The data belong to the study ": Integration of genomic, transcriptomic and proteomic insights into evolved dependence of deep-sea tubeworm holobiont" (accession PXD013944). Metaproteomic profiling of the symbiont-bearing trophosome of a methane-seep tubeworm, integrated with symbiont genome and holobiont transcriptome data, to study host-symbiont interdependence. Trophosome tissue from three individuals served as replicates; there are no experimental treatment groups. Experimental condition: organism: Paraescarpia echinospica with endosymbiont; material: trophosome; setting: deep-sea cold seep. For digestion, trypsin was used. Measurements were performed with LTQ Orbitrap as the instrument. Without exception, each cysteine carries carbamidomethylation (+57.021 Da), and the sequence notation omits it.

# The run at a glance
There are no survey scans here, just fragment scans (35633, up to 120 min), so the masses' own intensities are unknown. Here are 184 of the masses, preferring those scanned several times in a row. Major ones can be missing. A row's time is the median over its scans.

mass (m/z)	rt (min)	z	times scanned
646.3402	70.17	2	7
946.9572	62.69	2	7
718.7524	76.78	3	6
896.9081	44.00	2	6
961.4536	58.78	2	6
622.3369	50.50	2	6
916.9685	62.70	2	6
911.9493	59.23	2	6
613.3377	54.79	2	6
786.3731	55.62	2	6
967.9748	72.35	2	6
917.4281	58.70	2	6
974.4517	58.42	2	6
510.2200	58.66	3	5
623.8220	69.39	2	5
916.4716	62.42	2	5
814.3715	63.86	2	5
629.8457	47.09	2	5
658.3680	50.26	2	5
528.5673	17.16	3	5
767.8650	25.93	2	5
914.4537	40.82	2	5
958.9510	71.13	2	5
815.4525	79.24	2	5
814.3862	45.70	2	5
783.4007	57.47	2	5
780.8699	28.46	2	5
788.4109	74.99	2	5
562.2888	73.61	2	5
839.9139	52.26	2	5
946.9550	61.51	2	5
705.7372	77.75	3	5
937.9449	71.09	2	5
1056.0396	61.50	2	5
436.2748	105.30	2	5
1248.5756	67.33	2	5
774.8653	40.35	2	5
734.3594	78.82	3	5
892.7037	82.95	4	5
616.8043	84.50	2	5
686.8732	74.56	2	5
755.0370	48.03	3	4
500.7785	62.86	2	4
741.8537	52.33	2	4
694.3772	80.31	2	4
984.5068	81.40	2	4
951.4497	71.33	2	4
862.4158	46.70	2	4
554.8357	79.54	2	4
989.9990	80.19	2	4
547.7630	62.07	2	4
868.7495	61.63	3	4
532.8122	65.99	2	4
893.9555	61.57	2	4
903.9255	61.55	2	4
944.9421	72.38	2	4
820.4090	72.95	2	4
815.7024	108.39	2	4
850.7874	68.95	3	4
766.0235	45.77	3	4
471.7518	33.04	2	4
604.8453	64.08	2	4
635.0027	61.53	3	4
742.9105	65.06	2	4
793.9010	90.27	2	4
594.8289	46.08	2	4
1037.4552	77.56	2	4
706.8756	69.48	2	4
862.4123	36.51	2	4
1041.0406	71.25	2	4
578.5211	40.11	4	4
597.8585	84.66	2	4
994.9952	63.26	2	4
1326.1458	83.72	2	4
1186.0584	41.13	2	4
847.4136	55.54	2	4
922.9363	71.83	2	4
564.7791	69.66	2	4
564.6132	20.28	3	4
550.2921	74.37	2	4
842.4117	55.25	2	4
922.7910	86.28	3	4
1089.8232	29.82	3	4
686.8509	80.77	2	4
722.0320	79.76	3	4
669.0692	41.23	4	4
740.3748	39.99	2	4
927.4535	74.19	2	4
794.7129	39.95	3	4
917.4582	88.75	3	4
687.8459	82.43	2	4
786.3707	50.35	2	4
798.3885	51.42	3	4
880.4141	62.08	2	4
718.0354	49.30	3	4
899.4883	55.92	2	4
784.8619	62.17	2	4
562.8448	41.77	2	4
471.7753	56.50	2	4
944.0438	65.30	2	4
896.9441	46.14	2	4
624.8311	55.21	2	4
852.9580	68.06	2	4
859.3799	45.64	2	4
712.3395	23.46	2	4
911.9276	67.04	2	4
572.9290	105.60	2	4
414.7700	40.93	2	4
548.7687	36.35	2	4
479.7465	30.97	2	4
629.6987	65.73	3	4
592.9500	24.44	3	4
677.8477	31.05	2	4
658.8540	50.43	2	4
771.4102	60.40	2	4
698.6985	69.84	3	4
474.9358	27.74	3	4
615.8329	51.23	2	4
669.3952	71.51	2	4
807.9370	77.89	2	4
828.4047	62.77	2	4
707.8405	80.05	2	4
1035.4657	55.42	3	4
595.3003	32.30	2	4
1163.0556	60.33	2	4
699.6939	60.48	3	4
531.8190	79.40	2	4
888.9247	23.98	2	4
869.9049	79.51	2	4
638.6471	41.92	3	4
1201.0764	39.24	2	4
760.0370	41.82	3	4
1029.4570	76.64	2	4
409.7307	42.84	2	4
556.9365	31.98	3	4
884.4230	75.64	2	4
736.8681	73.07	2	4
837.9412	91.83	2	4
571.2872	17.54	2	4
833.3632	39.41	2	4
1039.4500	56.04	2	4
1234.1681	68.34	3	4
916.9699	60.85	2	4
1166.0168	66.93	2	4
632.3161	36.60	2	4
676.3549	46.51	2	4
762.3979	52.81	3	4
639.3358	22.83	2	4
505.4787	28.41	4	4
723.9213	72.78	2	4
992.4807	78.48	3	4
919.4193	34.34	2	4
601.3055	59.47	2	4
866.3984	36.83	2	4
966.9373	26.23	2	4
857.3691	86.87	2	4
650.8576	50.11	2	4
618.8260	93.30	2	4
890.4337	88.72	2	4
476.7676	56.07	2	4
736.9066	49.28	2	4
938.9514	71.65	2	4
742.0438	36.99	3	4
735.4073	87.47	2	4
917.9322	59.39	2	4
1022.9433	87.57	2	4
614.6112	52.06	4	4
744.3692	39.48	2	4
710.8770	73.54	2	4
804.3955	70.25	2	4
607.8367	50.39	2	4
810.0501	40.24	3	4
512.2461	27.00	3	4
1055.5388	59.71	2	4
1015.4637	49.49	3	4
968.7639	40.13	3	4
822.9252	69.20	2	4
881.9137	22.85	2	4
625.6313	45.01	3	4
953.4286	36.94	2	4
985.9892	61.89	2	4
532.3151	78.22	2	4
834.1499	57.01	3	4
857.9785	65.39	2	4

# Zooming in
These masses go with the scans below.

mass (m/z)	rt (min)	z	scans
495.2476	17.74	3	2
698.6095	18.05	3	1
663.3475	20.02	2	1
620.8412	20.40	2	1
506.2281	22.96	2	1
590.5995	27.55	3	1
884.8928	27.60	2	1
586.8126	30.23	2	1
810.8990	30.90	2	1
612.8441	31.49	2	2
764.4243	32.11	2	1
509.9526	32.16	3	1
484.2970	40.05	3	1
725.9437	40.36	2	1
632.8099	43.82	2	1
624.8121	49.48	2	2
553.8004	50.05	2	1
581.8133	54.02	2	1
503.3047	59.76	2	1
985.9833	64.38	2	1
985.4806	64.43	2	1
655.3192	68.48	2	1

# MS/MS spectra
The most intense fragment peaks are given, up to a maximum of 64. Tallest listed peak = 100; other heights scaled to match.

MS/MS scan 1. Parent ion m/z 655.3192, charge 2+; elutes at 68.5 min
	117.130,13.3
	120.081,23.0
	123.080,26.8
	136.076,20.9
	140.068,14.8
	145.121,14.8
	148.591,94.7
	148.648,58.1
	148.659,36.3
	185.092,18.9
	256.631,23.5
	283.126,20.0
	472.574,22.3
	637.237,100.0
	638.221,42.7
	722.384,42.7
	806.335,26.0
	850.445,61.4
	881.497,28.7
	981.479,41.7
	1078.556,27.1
Peptide: ETPMQFLAESR as its M+1 isotope
How sure: 0.90
Not ruled out: none
Fragment annotation:
120.08: imm(F)
722.38: y_6
850.45: y_7
981.48: y_8
1078.56: y_9

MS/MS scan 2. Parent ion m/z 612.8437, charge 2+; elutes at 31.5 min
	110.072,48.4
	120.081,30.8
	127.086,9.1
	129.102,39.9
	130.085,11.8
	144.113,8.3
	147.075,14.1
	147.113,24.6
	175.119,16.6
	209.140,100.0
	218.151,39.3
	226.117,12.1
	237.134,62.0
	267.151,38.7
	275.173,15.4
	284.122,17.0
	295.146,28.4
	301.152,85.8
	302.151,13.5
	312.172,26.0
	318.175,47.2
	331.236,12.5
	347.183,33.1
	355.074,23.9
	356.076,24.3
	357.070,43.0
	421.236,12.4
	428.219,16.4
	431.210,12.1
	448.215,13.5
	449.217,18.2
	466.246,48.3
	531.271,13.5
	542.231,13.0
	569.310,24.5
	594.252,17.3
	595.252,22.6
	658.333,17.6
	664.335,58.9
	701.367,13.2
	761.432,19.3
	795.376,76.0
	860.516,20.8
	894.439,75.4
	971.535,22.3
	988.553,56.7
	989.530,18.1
Peptide: HVQVAEMVIAK
How sure: 0.99
Not ruled out: none
Fragment annotation:
110.07: imm(H)
129.10: y_1-H2O
130.09: y_1-NH3
147.11: y_1
209.14: a_2
218.15: y_2
237.13: b_2
331.24: y_3
347.18: b_3-H2O
531.27: b_10-NH3²⁺
664.34: b_6
761.43: y_7
795.38: b_7
894.44: b_8
971.54: y_9-NH3
988.55: y_9
989.53: b_9-H2O

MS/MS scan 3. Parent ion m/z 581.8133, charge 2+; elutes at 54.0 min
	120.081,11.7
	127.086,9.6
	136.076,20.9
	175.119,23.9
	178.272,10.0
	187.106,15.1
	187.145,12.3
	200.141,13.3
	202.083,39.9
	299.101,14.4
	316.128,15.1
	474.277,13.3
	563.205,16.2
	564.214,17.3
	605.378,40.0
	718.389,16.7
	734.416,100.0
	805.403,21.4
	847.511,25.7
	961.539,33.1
Peptide: SNNIEFLVAR
How sure: 0.99
Not ruled out: none
Fragment annotation:
120.08: imm(F)
175.12: y_1
202.08: b_2
299.10: b_3-NH3
316.13: b_3
605.38: y_5
734.42: y_6
847.51: y_7
961.54: y_8

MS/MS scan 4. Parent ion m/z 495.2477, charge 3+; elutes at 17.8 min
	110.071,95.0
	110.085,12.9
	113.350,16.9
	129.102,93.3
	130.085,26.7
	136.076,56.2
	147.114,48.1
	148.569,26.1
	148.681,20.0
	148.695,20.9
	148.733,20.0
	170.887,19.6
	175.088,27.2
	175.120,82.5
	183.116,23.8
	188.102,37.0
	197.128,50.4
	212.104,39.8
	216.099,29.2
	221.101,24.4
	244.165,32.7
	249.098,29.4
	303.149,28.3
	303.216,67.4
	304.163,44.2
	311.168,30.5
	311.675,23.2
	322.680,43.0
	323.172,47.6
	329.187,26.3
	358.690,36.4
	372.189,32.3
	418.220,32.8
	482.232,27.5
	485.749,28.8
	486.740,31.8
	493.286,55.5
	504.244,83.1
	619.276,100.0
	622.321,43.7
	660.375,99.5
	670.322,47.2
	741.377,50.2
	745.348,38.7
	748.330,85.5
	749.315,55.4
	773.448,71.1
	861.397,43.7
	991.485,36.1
Peptide: KVQHELEDAEER as its M+1 isotope
How sure: 0.99
Not ruled out: none
Fragment annotation:
110.07: imm(H)
175.12: y_1
304.16: y_2
493.29: b_4
504.24: y_4
619.28: y_5
861.40: y_7

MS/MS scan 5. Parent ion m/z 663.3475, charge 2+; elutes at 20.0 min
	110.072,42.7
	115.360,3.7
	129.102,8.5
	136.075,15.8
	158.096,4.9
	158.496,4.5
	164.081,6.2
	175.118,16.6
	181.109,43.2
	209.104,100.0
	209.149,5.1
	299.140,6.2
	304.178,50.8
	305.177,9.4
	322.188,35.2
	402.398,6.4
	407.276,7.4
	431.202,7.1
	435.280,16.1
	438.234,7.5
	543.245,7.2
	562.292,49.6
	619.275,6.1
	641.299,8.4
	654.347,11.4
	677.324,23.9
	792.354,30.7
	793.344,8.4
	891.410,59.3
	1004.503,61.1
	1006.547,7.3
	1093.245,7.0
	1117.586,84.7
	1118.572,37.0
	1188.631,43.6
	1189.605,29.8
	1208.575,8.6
Peptide: HALIVDDSQTAR
How sure: 0.99
Not ruled out: none
Fragment annotation:
110.07: imm(H)
175.12: y_1
181.11: a_2
209.10: b_2
304.18: b_3-H2O
322.19: b_3
407.28: a_4
435.28: b_4
562.29: y_5
654.35: parent-H2O²⁺
677.32: y_6
792.35: y_7
891.41: y_8
1004.50: y_9
1117.59: y_10
1188.63: y_11

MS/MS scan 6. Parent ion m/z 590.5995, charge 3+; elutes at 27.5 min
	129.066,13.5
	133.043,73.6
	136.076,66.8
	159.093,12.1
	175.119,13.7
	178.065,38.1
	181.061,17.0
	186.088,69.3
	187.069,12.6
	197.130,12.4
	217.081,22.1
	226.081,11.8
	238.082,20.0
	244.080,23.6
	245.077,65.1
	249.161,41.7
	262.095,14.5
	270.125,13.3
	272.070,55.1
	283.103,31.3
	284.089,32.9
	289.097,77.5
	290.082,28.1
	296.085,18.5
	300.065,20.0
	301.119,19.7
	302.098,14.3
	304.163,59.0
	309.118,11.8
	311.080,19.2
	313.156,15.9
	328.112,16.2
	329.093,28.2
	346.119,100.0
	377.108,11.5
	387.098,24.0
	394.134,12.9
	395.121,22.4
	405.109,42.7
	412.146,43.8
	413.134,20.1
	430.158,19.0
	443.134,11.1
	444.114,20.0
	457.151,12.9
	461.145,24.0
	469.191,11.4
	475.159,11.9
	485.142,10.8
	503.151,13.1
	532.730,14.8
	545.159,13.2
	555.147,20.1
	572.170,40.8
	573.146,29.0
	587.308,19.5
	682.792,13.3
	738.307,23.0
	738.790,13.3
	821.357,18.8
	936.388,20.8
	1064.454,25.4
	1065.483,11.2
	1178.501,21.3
Peptide: LYQWNGADCNKDER as its M+1 isotope
How sure: 0.99
Not ruled out: none
Fragment annotation:
133.04: imm(C(cam))
136.08: imm(Y)
159.09: imm(W)
175.12: y_1
249.16: a_2
304.16: y_2
532.73: y_9²⁺
682.79: y_11²⁺
738.31: y_12-NH3²⁺
821.36: y_6
936.39: y_7
1064.45: y_9
1178.50: y_10

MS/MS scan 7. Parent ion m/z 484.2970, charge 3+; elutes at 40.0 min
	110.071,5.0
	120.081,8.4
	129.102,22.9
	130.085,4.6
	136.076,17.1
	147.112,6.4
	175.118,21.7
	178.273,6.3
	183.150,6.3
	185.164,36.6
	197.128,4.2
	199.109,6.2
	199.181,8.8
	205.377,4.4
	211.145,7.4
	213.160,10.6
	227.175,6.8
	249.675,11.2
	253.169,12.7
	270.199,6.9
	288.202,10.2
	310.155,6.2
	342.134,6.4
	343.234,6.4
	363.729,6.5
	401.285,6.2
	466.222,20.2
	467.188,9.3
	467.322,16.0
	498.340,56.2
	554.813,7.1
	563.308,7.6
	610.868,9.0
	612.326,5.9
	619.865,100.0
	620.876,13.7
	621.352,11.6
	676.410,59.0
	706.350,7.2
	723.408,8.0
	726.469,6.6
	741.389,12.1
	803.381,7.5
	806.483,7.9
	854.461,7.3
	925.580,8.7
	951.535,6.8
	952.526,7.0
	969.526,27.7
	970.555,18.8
Peptide: VLLRPSGTEPLIR
How sure: 0.99
Not ruled out: none
Fragment annotation:
175.12: y_1
183.15: internal PL-CO
185.16: a_2
199.18: internal LL-CO
211.15: internal PL
213.16: b_2
227.18: internal LL
249.68: y_4²⁺
288.20: y_2
401.29: y_3
498.34: y_4
554.81: y_10-NH3²⁺
610.87: y_11-H2O²⁺
619.87: y_11²⁺
676.41: y_12²⁺
806.48: b_8-H2O
854.46: y_8-H2O
951.54: y_9-H2O
952.53: y_9-NH3
969.53: y_9

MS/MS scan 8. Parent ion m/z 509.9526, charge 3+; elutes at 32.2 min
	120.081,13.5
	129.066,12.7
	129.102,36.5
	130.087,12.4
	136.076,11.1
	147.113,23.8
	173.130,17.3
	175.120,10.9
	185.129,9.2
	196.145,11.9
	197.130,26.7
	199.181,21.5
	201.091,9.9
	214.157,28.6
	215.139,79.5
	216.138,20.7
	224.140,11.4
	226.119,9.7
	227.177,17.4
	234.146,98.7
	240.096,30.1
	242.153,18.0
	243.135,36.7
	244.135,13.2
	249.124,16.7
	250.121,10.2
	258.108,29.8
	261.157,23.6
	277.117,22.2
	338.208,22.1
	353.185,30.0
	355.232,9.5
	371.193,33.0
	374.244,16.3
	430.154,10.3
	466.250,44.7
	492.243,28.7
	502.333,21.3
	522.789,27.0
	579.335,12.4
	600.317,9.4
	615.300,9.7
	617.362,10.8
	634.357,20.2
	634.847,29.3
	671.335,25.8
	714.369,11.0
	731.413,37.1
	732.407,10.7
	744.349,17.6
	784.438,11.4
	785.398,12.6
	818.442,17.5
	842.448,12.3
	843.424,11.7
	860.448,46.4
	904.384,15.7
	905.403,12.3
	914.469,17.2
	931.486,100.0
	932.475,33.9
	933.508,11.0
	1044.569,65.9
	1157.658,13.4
Peptide: IEQLLAENDKLNK
How sure: 0.99
Not ruled out: none
Fragment annotation:
129.10: y_1-H2O
130.09: y_1-NH3
147.11: y_1
185.13: internal LA
199.18: internal LL-CO
214.16: internal QL-CO
215.14: a_2
227.18: internal LL
240.10: internal EQ-H2O
242.15: internal QL
243.14: b_2
258.11: internal EQ
261.16: y_2
353.19: b_3-H2O
371.19: b_3
374.24: y_3
466.25: y_8²⁺
502.33: y_4
522.79: y_9²⁺
579.34: y_10²⁺
617.36: y_5
634.36: b_11²⁺
634.85: y_11-NH3²⁺
714.37: y_6-NH3
731.41: y_6
842.45: y_7-H2O
843.42: y_7-NH3
860.45: y_7
914.47: y_8-NH3
931.49: y_8
1044.57: y_9
1157.66: y_10

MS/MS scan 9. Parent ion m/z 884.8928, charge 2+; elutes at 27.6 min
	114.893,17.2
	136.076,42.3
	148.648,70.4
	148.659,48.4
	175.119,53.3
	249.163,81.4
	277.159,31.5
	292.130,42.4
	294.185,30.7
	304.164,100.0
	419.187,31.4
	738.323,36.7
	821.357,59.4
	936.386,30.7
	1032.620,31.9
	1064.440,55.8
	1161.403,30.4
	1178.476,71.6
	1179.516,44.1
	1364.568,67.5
Peptide: LYQWNGADCNKDER
How sure: 0.99
Not ruled out: none
Fragment annotation:
136.08: imm(Y)
175.12: y_1
249.16: a_2
277.16: b_2
292.13: internal YQ
304.16: y_2
419.19: y_3
821.36: y_6
936.39: y_7
1064.44: y_9
1178.48: y_10
1364.57: y_11

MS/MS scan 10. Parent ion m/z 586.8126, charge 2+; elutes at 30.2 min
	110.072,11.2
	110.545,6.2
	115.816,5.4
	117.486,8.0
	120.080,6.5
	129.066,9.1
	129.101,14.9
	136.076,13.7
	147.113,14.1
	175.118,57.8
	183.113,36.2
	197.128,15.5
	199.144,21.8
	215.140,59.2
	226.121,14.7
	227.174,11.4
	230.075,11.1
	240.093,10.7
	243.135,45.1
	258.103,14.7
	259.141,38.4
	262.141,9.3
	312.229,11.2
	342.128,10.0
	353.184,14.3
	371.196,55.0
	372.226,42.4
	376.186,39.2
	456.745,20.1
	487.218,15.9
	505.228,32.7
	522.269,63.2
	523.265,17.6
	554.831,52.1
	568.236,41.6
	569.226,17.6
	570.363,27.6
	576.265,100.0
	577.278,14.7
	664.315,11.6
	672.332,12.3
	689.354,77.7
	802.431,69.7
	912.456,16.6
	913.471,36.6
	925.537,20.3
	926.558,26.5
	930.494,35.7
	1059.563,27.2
Relative to scan 8, this peptide measures about 355.23 Da lighter. The peaks in common include that scan's b_2, b_3 and y_1. Moved by the same mass: that scan's y_5 to 262.14 (y_2 here), y_6 to 376.19 (y_3 here), y_7 to 505.23 (y_4 here), y_8 to 576.27 (y_5 here), y_9 to 689.35 (y_6 here).
Peptide: IEQLLAENDK
How sure: 0.99
Not ruled out: none
Fragment annotation:
129.10: y_1-H2O
147.11: y_1
215.14: a_2
243.14: b_2
262.14: y_2
353.18: b_3-H2O
371.20: b_3
376.19: y_3
456.75: y_8-H2O²⁺
487.22: y_4-H2O
505.23: y_4
576.27: y_5
672.33: y_6-NH3
689.35: y_6
802.43: y_7
913.47: y_8-NH3
930.49: y_8

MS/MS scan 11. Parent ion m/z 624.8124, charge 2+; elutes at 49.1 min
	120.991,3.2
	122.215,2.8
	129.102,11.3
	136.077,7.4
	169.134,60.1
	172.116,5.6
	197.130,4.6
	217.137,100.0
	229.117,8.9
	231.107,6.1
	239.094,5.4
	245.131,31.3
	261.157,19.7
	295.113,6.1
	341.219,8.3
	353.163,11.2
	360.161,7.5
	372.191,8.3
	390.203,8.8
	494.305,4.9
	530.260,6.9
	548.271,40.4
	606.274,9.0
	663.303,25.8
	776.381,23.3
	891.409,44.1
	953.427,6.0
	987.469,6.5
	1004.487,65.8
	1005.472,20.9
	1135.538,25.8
Peptide: IMLDLDGTENK
How sure: 0.99
Not ruled out: none
Fragment annotation:
129.10: y_1-H2O
217.14: a_2
229.12: internal LD
245.13: b_2
261.16: y_2
360.16: internal MLD
372.19: y_3-H2O
390.20: y_3
530.26: y_5-H2O
548.27: y_5
663.30: y_6
776.38: y_7
891.41: y_8
987.47: y_9-NH3
1004.49: y_9
1135.54: y_10

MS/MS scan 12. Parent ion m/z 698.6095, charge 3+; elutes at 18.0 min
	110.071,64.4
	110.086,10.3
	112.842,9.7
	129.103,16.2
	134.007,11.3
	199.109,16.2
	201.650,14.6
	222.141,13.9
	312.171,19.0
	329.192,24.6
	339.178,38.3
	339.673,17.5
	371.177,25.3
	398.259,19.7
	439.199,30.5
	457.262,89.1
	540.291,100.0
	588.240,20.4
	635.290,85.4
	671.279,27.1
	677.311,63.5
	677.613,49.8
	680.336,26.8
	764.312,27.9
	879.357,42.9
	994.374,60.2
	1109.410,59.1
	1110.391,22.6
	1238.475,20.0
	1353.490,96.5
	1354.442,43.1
Peptide: REAYDEDDDEDHM(+15.99)GAGPR
How sure: 0.90
Not ruled out: none
Fragment annotation:
110.07: imm(H)
312.17: y_3-NH3
329.19: y_3
339.18: b_3-H2O
371.18: y_7²⁺
540.29: y_6-CH4SO
635.29: b_5
764.31: b_6
879.36: b_7
994.37: b_8
1109.41: b_9
1353.49: b_11

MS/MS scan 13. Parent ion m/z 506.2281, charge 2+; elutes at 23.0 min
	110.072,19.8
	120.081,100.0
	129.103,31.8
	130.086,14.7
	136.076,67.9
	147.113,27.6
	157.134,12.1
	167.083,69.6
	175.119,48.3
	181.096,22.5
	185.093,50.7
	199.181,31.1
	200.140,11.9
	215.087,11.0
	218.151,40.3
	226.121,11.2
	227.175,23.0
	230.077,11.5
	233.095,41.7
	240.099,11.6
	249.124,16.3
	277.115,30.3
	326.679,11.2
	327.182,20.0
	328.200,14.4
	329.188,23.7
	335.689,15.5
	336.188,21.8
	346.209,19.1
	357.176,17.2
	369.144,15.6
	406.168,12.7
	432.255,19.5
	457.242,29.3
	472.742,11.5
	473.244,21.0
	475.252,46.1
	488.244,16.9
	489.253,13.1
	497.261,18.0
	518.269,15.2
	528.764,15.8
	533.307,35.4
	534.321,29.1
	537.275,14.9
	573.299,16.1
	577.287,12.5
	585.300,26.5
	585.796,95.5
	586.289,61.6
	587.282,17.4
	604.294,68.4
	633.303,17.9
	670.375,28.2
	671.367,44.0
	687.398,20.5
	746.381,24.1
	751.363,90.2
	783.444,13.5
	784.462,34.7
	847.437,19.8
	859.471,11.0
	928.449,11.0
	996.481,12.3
Peptide: EMFEEQAK
How sure: 0.98
Not ruled out: none
Fragment annotation:
120.08: imm(F)
129.10: y_1-H2O
130.09: y_1-NH3
147.11: y_1
200.14: y_2-H2O
218.15: y_2
233.10: a_2
328.20: y_3-H2O
346.21: y_3
457.24: y_4-H2O
475.25: y_4
586.29: y_5-H2O
604.29: y_5
751.36: y_6

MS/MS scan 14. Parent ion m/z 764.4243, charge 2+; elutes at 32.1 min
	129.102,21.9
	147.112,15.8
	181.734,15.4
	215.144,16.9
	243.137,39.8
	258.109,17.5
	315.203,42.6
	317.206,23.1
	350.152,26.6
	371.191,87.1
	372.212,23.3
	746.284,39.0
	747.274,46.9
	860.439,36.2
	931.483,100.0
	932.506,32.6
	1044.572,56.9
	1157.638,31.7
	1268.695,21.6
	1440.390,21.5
Same neutral mass as scan 8, at another charge and at about the same time. The peaks in common include that scan's b_2, b_3, y_1, y_7, y_8, y_9 and y_10.
Peptide: IEQLLAENDKLNK
How sure: 0.99
Not ruled out: none
Fragment annotation:
129.10: y_1-H2O
147.11: y_1
243.14: b_2
258.11: internal EQ
371.19: b_3
860.44: y_7
931.48: y_8
1044.57: y_9
1157.64: y_10
1268.70: y_11-NH3

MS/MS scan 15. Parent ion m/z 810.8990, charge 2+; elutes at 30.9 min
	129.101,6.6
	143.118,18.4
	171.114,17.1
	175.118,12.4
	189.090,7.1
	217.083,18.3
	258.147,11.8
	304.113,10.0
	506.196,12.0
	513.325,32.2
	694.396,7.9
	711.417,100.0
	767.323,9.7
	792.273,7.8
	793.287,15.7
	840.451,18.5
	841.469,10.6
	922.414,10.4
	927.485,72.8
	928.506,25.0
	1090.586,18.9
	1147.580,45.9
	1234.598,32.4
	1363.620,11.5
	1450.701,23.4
Peptide: AVSESGYSEPTPIQR
How sure: 0.99
Not ruled out: none
Fragment annotation:
143.12: a_2
171.11: b_2
175.12: y_1
189.09: internal SE-CO
217.08: internal SE
258.15: b_3
304.11: internal SES
694.40: y_6-NH3
711.42: y_6
840.45: y_7
927.49: y_8
1147.58: y_10
1234.60: y_11
1450.70: y_13

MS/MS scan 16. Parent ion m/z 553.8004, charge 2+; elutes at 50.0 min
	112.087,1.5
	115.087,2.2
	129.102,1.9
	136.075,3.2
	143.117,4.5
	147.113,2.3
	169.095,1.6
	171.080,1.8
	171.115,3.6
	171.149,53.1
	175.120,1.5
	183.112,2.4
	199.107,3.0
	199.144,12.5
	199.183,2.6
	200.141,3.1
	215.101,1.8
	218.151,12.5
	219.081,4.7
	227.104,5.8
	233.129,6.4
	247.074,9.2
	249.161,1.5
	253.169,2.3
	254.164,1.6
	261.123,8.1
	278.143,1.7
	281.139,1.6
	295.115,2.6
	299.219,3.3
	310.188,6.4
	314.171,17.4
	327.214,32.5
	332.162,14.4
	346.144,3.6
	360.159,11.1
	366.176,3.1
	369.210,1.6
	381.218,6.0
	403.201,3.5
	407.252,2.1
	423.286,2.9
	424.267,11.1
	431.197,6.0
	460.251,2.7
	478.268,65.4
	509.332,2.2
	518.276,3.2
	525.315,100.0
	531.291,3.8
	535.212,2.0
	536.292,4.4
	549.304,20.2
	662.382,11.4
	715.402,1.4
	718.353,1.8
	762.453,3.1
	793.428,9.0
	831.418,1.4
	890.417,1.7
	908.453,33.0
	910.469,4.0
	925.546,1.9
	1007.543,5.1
Peptide: VVDMLAPYAK
How sure: 0.99
Not ruled out: none
Fragment annotation:
129.10: y_1-H2O
136.08: imm(Y)
147.11: y_1
171.15: a_2
199.14: b_2
200.14: y_2-H2O
215.10: internal VD
218.15: y_2
219.08: internal DM-CO
233.13: internal PY-CO
247.07: internal DM
261.12: internal PY
314.17: b_3
332.16: internal APY
346.14: internal VDM
360.16: internal DML
381.22: y_3
403.20: internal APYA
431.20: internal DMLA
478.27: y_4
549.30: y_5
662.38: y_6
793.43: y_7
908.45: y_8

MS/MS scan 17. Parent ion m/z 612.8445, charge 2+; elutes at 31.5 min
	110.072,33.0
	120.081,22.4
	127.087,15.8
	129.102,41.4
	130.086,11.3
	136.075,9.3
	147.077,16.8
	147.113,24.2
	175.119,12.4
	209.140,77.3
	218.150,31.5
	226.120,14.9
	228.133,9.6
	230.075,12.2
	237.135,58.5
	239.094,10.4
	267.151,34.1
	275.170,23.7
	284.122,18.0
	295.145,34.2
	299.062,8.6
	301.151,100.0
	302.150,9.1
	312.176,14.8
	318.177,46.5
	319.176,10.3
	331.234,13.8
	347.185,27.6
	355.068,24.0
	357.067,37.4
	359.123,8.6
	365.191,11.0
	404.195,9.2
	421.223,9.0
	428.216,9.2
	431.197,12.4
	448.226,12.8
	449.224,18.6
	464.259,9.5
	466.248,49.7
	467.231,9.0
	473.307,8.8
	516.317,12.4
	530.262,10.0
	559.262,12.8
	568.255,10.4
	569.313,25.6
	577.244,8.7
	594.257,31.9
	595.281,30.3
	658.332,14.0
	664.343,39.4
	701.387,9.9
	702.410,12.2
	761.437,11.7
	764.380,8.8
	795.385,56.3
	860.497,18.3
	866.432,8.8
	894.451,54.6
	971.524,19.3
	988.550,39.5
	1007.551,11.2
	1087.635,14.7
Same precursor as scan 2 and at about the same time. Recurring here: scan 2's b_2, b_6, b_7, b_8, y_1, y_2, y_3 and y_9.
Peptide: HVQVAEMVIAK
How sure: 0.99
Not ruled out: none
Fragment annotation:
110.07: imm(H)
129.10: y_1-H2O
130.09: y_1-NH3
147.11: y_1
209.14: a_2
218.15: y_2
237.14: b_2
331.23: y_3
347.19: b_3-H2O
365.19: b_3
428.22: internal QVAE
431.20: internal VAEM
464.26: b_4
664.34: b_6
795.39: b_7
860.50: y_8
894.45: b_8
971.52: y_9-NH3
988.55: y_9

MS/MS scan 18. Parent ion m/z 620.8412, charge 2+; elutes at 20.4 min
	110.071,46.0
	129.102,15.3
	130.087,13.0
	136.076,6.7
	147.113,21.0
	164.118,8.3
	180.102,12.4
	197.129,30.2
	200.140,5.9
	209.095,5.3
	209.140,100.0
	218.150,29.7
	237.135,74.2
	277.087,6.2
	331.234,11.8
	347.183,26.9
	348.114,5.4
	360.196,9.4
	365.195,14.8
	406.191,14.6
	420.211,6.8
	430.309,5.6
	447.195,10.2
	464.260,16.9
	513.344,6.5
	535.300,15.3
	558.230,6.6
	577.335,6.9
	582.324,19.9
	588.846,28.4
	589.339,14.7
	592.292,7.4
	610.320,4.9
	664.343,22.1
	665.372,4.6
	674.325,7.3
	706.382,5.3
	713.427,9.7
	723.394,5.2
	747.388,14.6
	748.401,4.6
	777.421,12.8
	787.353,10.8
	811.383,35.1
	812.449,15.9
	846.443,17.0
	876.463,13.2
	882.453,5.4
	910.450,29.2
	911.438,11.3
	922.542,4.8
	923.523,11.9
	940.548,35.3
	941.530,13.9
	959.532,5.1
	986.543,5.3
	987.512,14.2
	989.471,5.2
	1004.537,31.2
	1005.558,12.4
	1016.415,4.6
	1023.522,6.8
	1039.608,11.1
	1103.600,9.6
Compared with scan 17, this peptide measures about 15.99 Da heavier. The peaks in common include that scan's b_2, b_3, b_4, b_6, y_1, y_2 and y_3. Moved by the same mass: scan 17's b_7 to 811.38, b_8 to 910.45, y_9 to 1004.54.
Peptide: HVQVAEM(+15.99)VIAK
How sure: 0.99
Not ruled out: none
Fragment annotation:
110.07: imm(H)
129.10: y_1-H2O
130.09: y_1-NH3
147.11: y_1
200.14: y_2-H2O
209.14: a_2
218.15: y_2
237.14: b_2
277.09: internal EM(+15.99)
331.23: y_3
347.18: b_3-H2O
360.20: internal M(+15.99)VI
365.20: b_3
406.19: b_7²⁺
430.31: y_4
464.26: b_4
513.34: y_5-CH4SO
535.30: b_5
577.34: y_5
664.34: b_6
706.38: y_6
777.42: y_7
811.38: b_7
846.44: b_8-CH4SO
882.45: a_8
910.45: b_8
940.55: y_9-CH4SO
959.53: b_9-CH4SO
986.54: y_9-H2O
987.51: y_9-NH3
1004.54: y_9
1023.52: b_9
1103.60: y_10

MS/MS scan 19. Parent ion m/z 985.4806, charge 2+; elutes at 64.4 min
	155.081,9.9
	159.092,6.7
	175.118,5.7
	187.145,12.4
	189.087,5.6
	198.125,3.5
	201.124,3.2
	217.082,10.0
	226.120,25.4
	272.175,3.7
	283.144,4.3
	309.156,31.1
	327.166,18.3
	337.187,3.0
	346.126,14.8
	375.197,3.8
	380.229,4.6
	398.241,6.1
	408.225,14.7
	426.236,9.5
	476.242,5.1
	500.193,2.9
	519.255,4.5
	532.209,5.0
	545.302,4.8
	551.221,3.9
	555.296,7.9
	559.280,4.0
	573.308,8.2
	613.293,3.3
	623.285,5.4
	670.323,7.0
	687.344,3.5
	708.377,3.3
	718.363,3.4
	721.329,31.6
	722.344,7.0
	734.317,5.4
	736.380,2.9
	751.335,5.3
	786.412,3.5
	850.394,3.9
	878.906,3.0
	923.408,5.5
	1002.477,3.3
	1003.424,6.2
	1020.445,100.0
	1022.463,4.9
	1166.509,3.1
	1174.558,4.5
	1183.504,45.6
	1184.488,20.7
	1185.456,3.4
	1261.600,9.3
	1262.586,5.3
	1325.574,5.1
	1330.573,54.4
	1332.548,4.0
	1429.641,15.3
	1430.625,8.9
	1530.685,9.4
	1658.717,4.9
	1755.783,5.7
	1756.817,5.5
Peptide: TIPGATVFYPSDAVSCER
How sure: 0.90
Not ruled out: none
Fragment annotation:
155.08: internal PG
175.12: y_1
187.15: a_2
201.12: internal TV
226.12: internal PGA
327.17: internal PGAT
426.24: internal PGATV
551.22: y_4
721.33: y_6
1003.42: y_9-NH3
1020.45: y_9
1183.50: y_10
1330.57: y_11
1429.64: y_12
1530.69: y_13
1755.78: y_16

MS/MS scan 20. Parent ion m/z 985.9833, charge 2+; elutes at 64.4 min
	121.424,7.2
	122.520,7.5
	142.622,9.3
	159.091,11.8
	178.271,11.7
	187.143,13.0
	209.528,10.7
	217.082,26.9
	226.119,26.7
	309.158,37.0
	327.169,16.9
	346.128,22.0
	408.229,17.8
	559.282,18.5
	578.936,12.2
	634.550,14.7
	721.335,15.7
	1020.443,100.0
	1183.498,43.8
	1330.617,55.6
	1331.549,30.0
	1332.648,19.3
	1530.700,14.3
Peptide: TIPGATVFYPSDAVSCER as its M+1 isotope
How sure: 0.60
Not ruled out: none
Fragment annotation:
187.14: a_2
226.12: internal PGA
721.34: y_6
1020.44: y_9
1183.50: y_10
1530.70: y_13

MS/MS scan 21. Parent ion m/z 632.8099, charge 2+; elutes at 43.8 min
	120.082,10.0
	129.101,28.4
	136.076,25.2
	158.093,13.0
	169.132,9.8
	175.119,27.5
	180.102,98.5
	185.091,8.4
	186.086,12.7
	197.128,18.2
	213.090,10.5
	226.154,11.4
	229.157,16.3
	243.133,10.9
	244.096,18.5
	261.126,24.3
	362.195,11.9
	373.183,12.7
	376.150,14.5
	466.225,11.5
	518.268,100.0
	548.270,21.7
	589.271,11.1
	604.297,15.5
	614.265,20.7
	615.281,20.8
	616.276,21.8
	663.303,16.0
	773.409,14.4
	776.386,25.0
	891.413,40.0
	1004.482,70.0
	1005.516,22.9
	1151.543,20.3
Relative to scan 11, this peptide measures about 15.99 Da heavier. Recurring here: that scan's y_5, y_6, y_7, y_8 and y_9. Moved by the same mass: that scan's b_2 to 261.13, y_10 to 1151.54.
Peptide: IM(+15.99)LDLDGTENK
How sure: 0.99
Not ruled out: none
Fragment annotation:
197.13: b_2-CH4SO
261.13: b_2
548.27: y_5
663.30: y_6
776.39: y_7
891.41: y_8
1004.48: y_9
1151.54: y_10

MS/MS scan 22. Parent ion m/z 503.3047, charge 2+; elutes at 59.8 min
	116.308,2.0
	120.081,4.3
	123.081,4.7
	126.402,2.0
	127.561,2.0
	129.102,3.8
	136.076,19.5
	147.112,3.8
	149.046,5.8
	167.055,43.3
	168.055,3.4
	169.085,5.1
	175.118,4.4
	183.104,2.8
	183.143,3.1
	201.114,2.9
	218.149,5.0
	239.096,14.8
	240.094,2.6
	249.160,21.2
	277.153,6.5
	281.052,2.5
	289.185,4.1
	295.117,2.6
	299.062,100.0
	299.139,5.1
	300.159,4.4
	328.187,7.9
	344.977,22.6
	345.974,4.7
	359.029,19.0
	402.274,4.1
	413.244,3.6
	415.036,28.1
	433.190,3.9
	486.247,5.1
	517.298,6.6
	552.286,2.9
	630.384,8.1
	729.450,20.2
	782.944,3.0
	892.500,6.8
Peptide: IYVLDLAAK
How sure: 0.99
Not ruled out: none
Fragment annotation:
129.10: y_1-H2O
136.08: imm(Y)
147.11: y_1
218.15: y_2
249.16: a_2
277.15: b_2
289.19: y_3
328.19: internal VLD
402.27: y_4
517.30: y_5
630.38: y_6
729.45: y_7
892.50: y_8

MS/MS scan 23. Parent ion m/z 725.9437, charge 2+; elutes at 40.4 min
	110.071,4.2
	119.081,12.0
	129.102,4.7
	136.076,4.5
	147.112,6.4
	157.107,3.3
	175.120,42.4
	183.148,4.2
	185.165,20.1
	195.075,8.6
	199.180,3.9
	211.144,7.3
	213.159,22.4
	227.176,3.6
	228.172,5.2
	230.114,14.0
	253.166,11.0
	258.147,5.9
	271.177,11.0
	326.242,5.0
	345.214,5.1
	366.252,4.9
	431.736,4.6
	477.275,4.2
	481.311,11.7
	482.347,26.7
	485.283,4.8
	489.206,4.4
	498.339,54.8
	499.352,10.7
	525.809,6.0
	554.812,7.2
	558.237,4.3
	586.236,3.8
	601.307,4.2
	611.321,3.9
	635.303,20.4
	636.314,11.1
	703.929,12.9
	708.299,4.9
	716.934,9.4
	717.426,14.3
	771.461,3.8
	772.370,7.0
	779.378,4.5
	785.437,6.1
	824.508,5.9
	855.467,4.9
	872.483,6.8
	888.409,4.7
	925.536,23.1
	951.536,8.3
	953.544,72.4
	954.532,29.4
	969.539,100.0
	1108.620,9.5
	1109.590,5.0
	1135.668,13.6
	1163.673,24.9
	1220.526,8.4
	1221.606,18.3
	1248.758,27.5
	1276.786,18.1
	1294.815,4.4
Same neutral mass as scan 7, at another charge and at about the same time. Shared peaks include scan 7's b_2, y_1, y_4 and y_9.
Peptide: VLLRPSGTEPLIR
How sure: 0.99
Not ruled out: none
Fragment annotation:
157.11: y_1-H2O
175.12: y_1
183.15: internal PL-CO
185.17: a_2
199.18: internal LL-CO
211.14: internal PL
213.16: b_2
227.18: internal LL
271.18: y_2-NH3
326.24: b_3
477.28: b_9²⁺
481.31: y_4-NH3
482.35: b_4
498.34: y_4
525.81: b_10²⁺
554.81: y_10-NH3²⁺
716.93: parent-H2O²⁺
717.43: parent-NH3²⁺
785.44: y_7
824.51: b_8
855.47: y_8-NH3
872.48: y_8
951.54: y_9-H2O
953.54: b_9
969.54: y_9
1108.62: y_10-NH3
1163.67: b_11
1276.79: b_12

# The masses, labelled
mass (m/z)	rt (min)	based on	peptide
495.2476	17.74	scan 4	KVQHELEDAEER as its M+1 isotope
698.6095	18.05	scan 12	REAYDEDDDEDHM(+15.99)GAGPR
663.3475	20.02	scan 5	HALIVDDSQTAR
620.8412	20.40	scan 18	HVQVAEM(+15.99)VIAK
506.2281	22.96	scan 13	EMFEEQAK
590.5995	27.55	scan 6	LYQWNGADCNKDER as its M+1 isotope
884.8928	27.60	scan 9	LYQWNGADCNKDER
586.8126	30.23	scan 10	IEQLLAENDK
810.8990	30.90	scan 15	AVSESGYSEPTPIQR
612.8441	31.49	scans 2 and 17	HVQVAEMVIAK
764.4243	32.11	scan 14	IEQLLAENDKLNK
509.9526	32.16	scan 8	IEQLLAENDKLNK
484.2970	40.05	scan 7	VLLRPSGTEPLIR
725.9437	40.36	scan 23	VLLRPSGTEPLIR
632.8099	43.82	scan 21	IM(+15.99)LDLDGTENK
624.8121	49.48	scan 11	IMLDLDGTENK
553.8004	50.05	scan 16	VVDMLAPYAK
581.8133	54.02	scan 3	SNNIEFLVAR
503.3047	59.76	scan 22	IYVLDLAAK
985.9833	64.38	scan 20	TIPGATVFYPSDAVSCER as its M+1 isotope (uncertain)
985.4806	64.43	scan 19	TIPGATVFYPSDAVSCER
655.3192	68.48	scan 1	ETPMQFLAESR as its M+1 isotope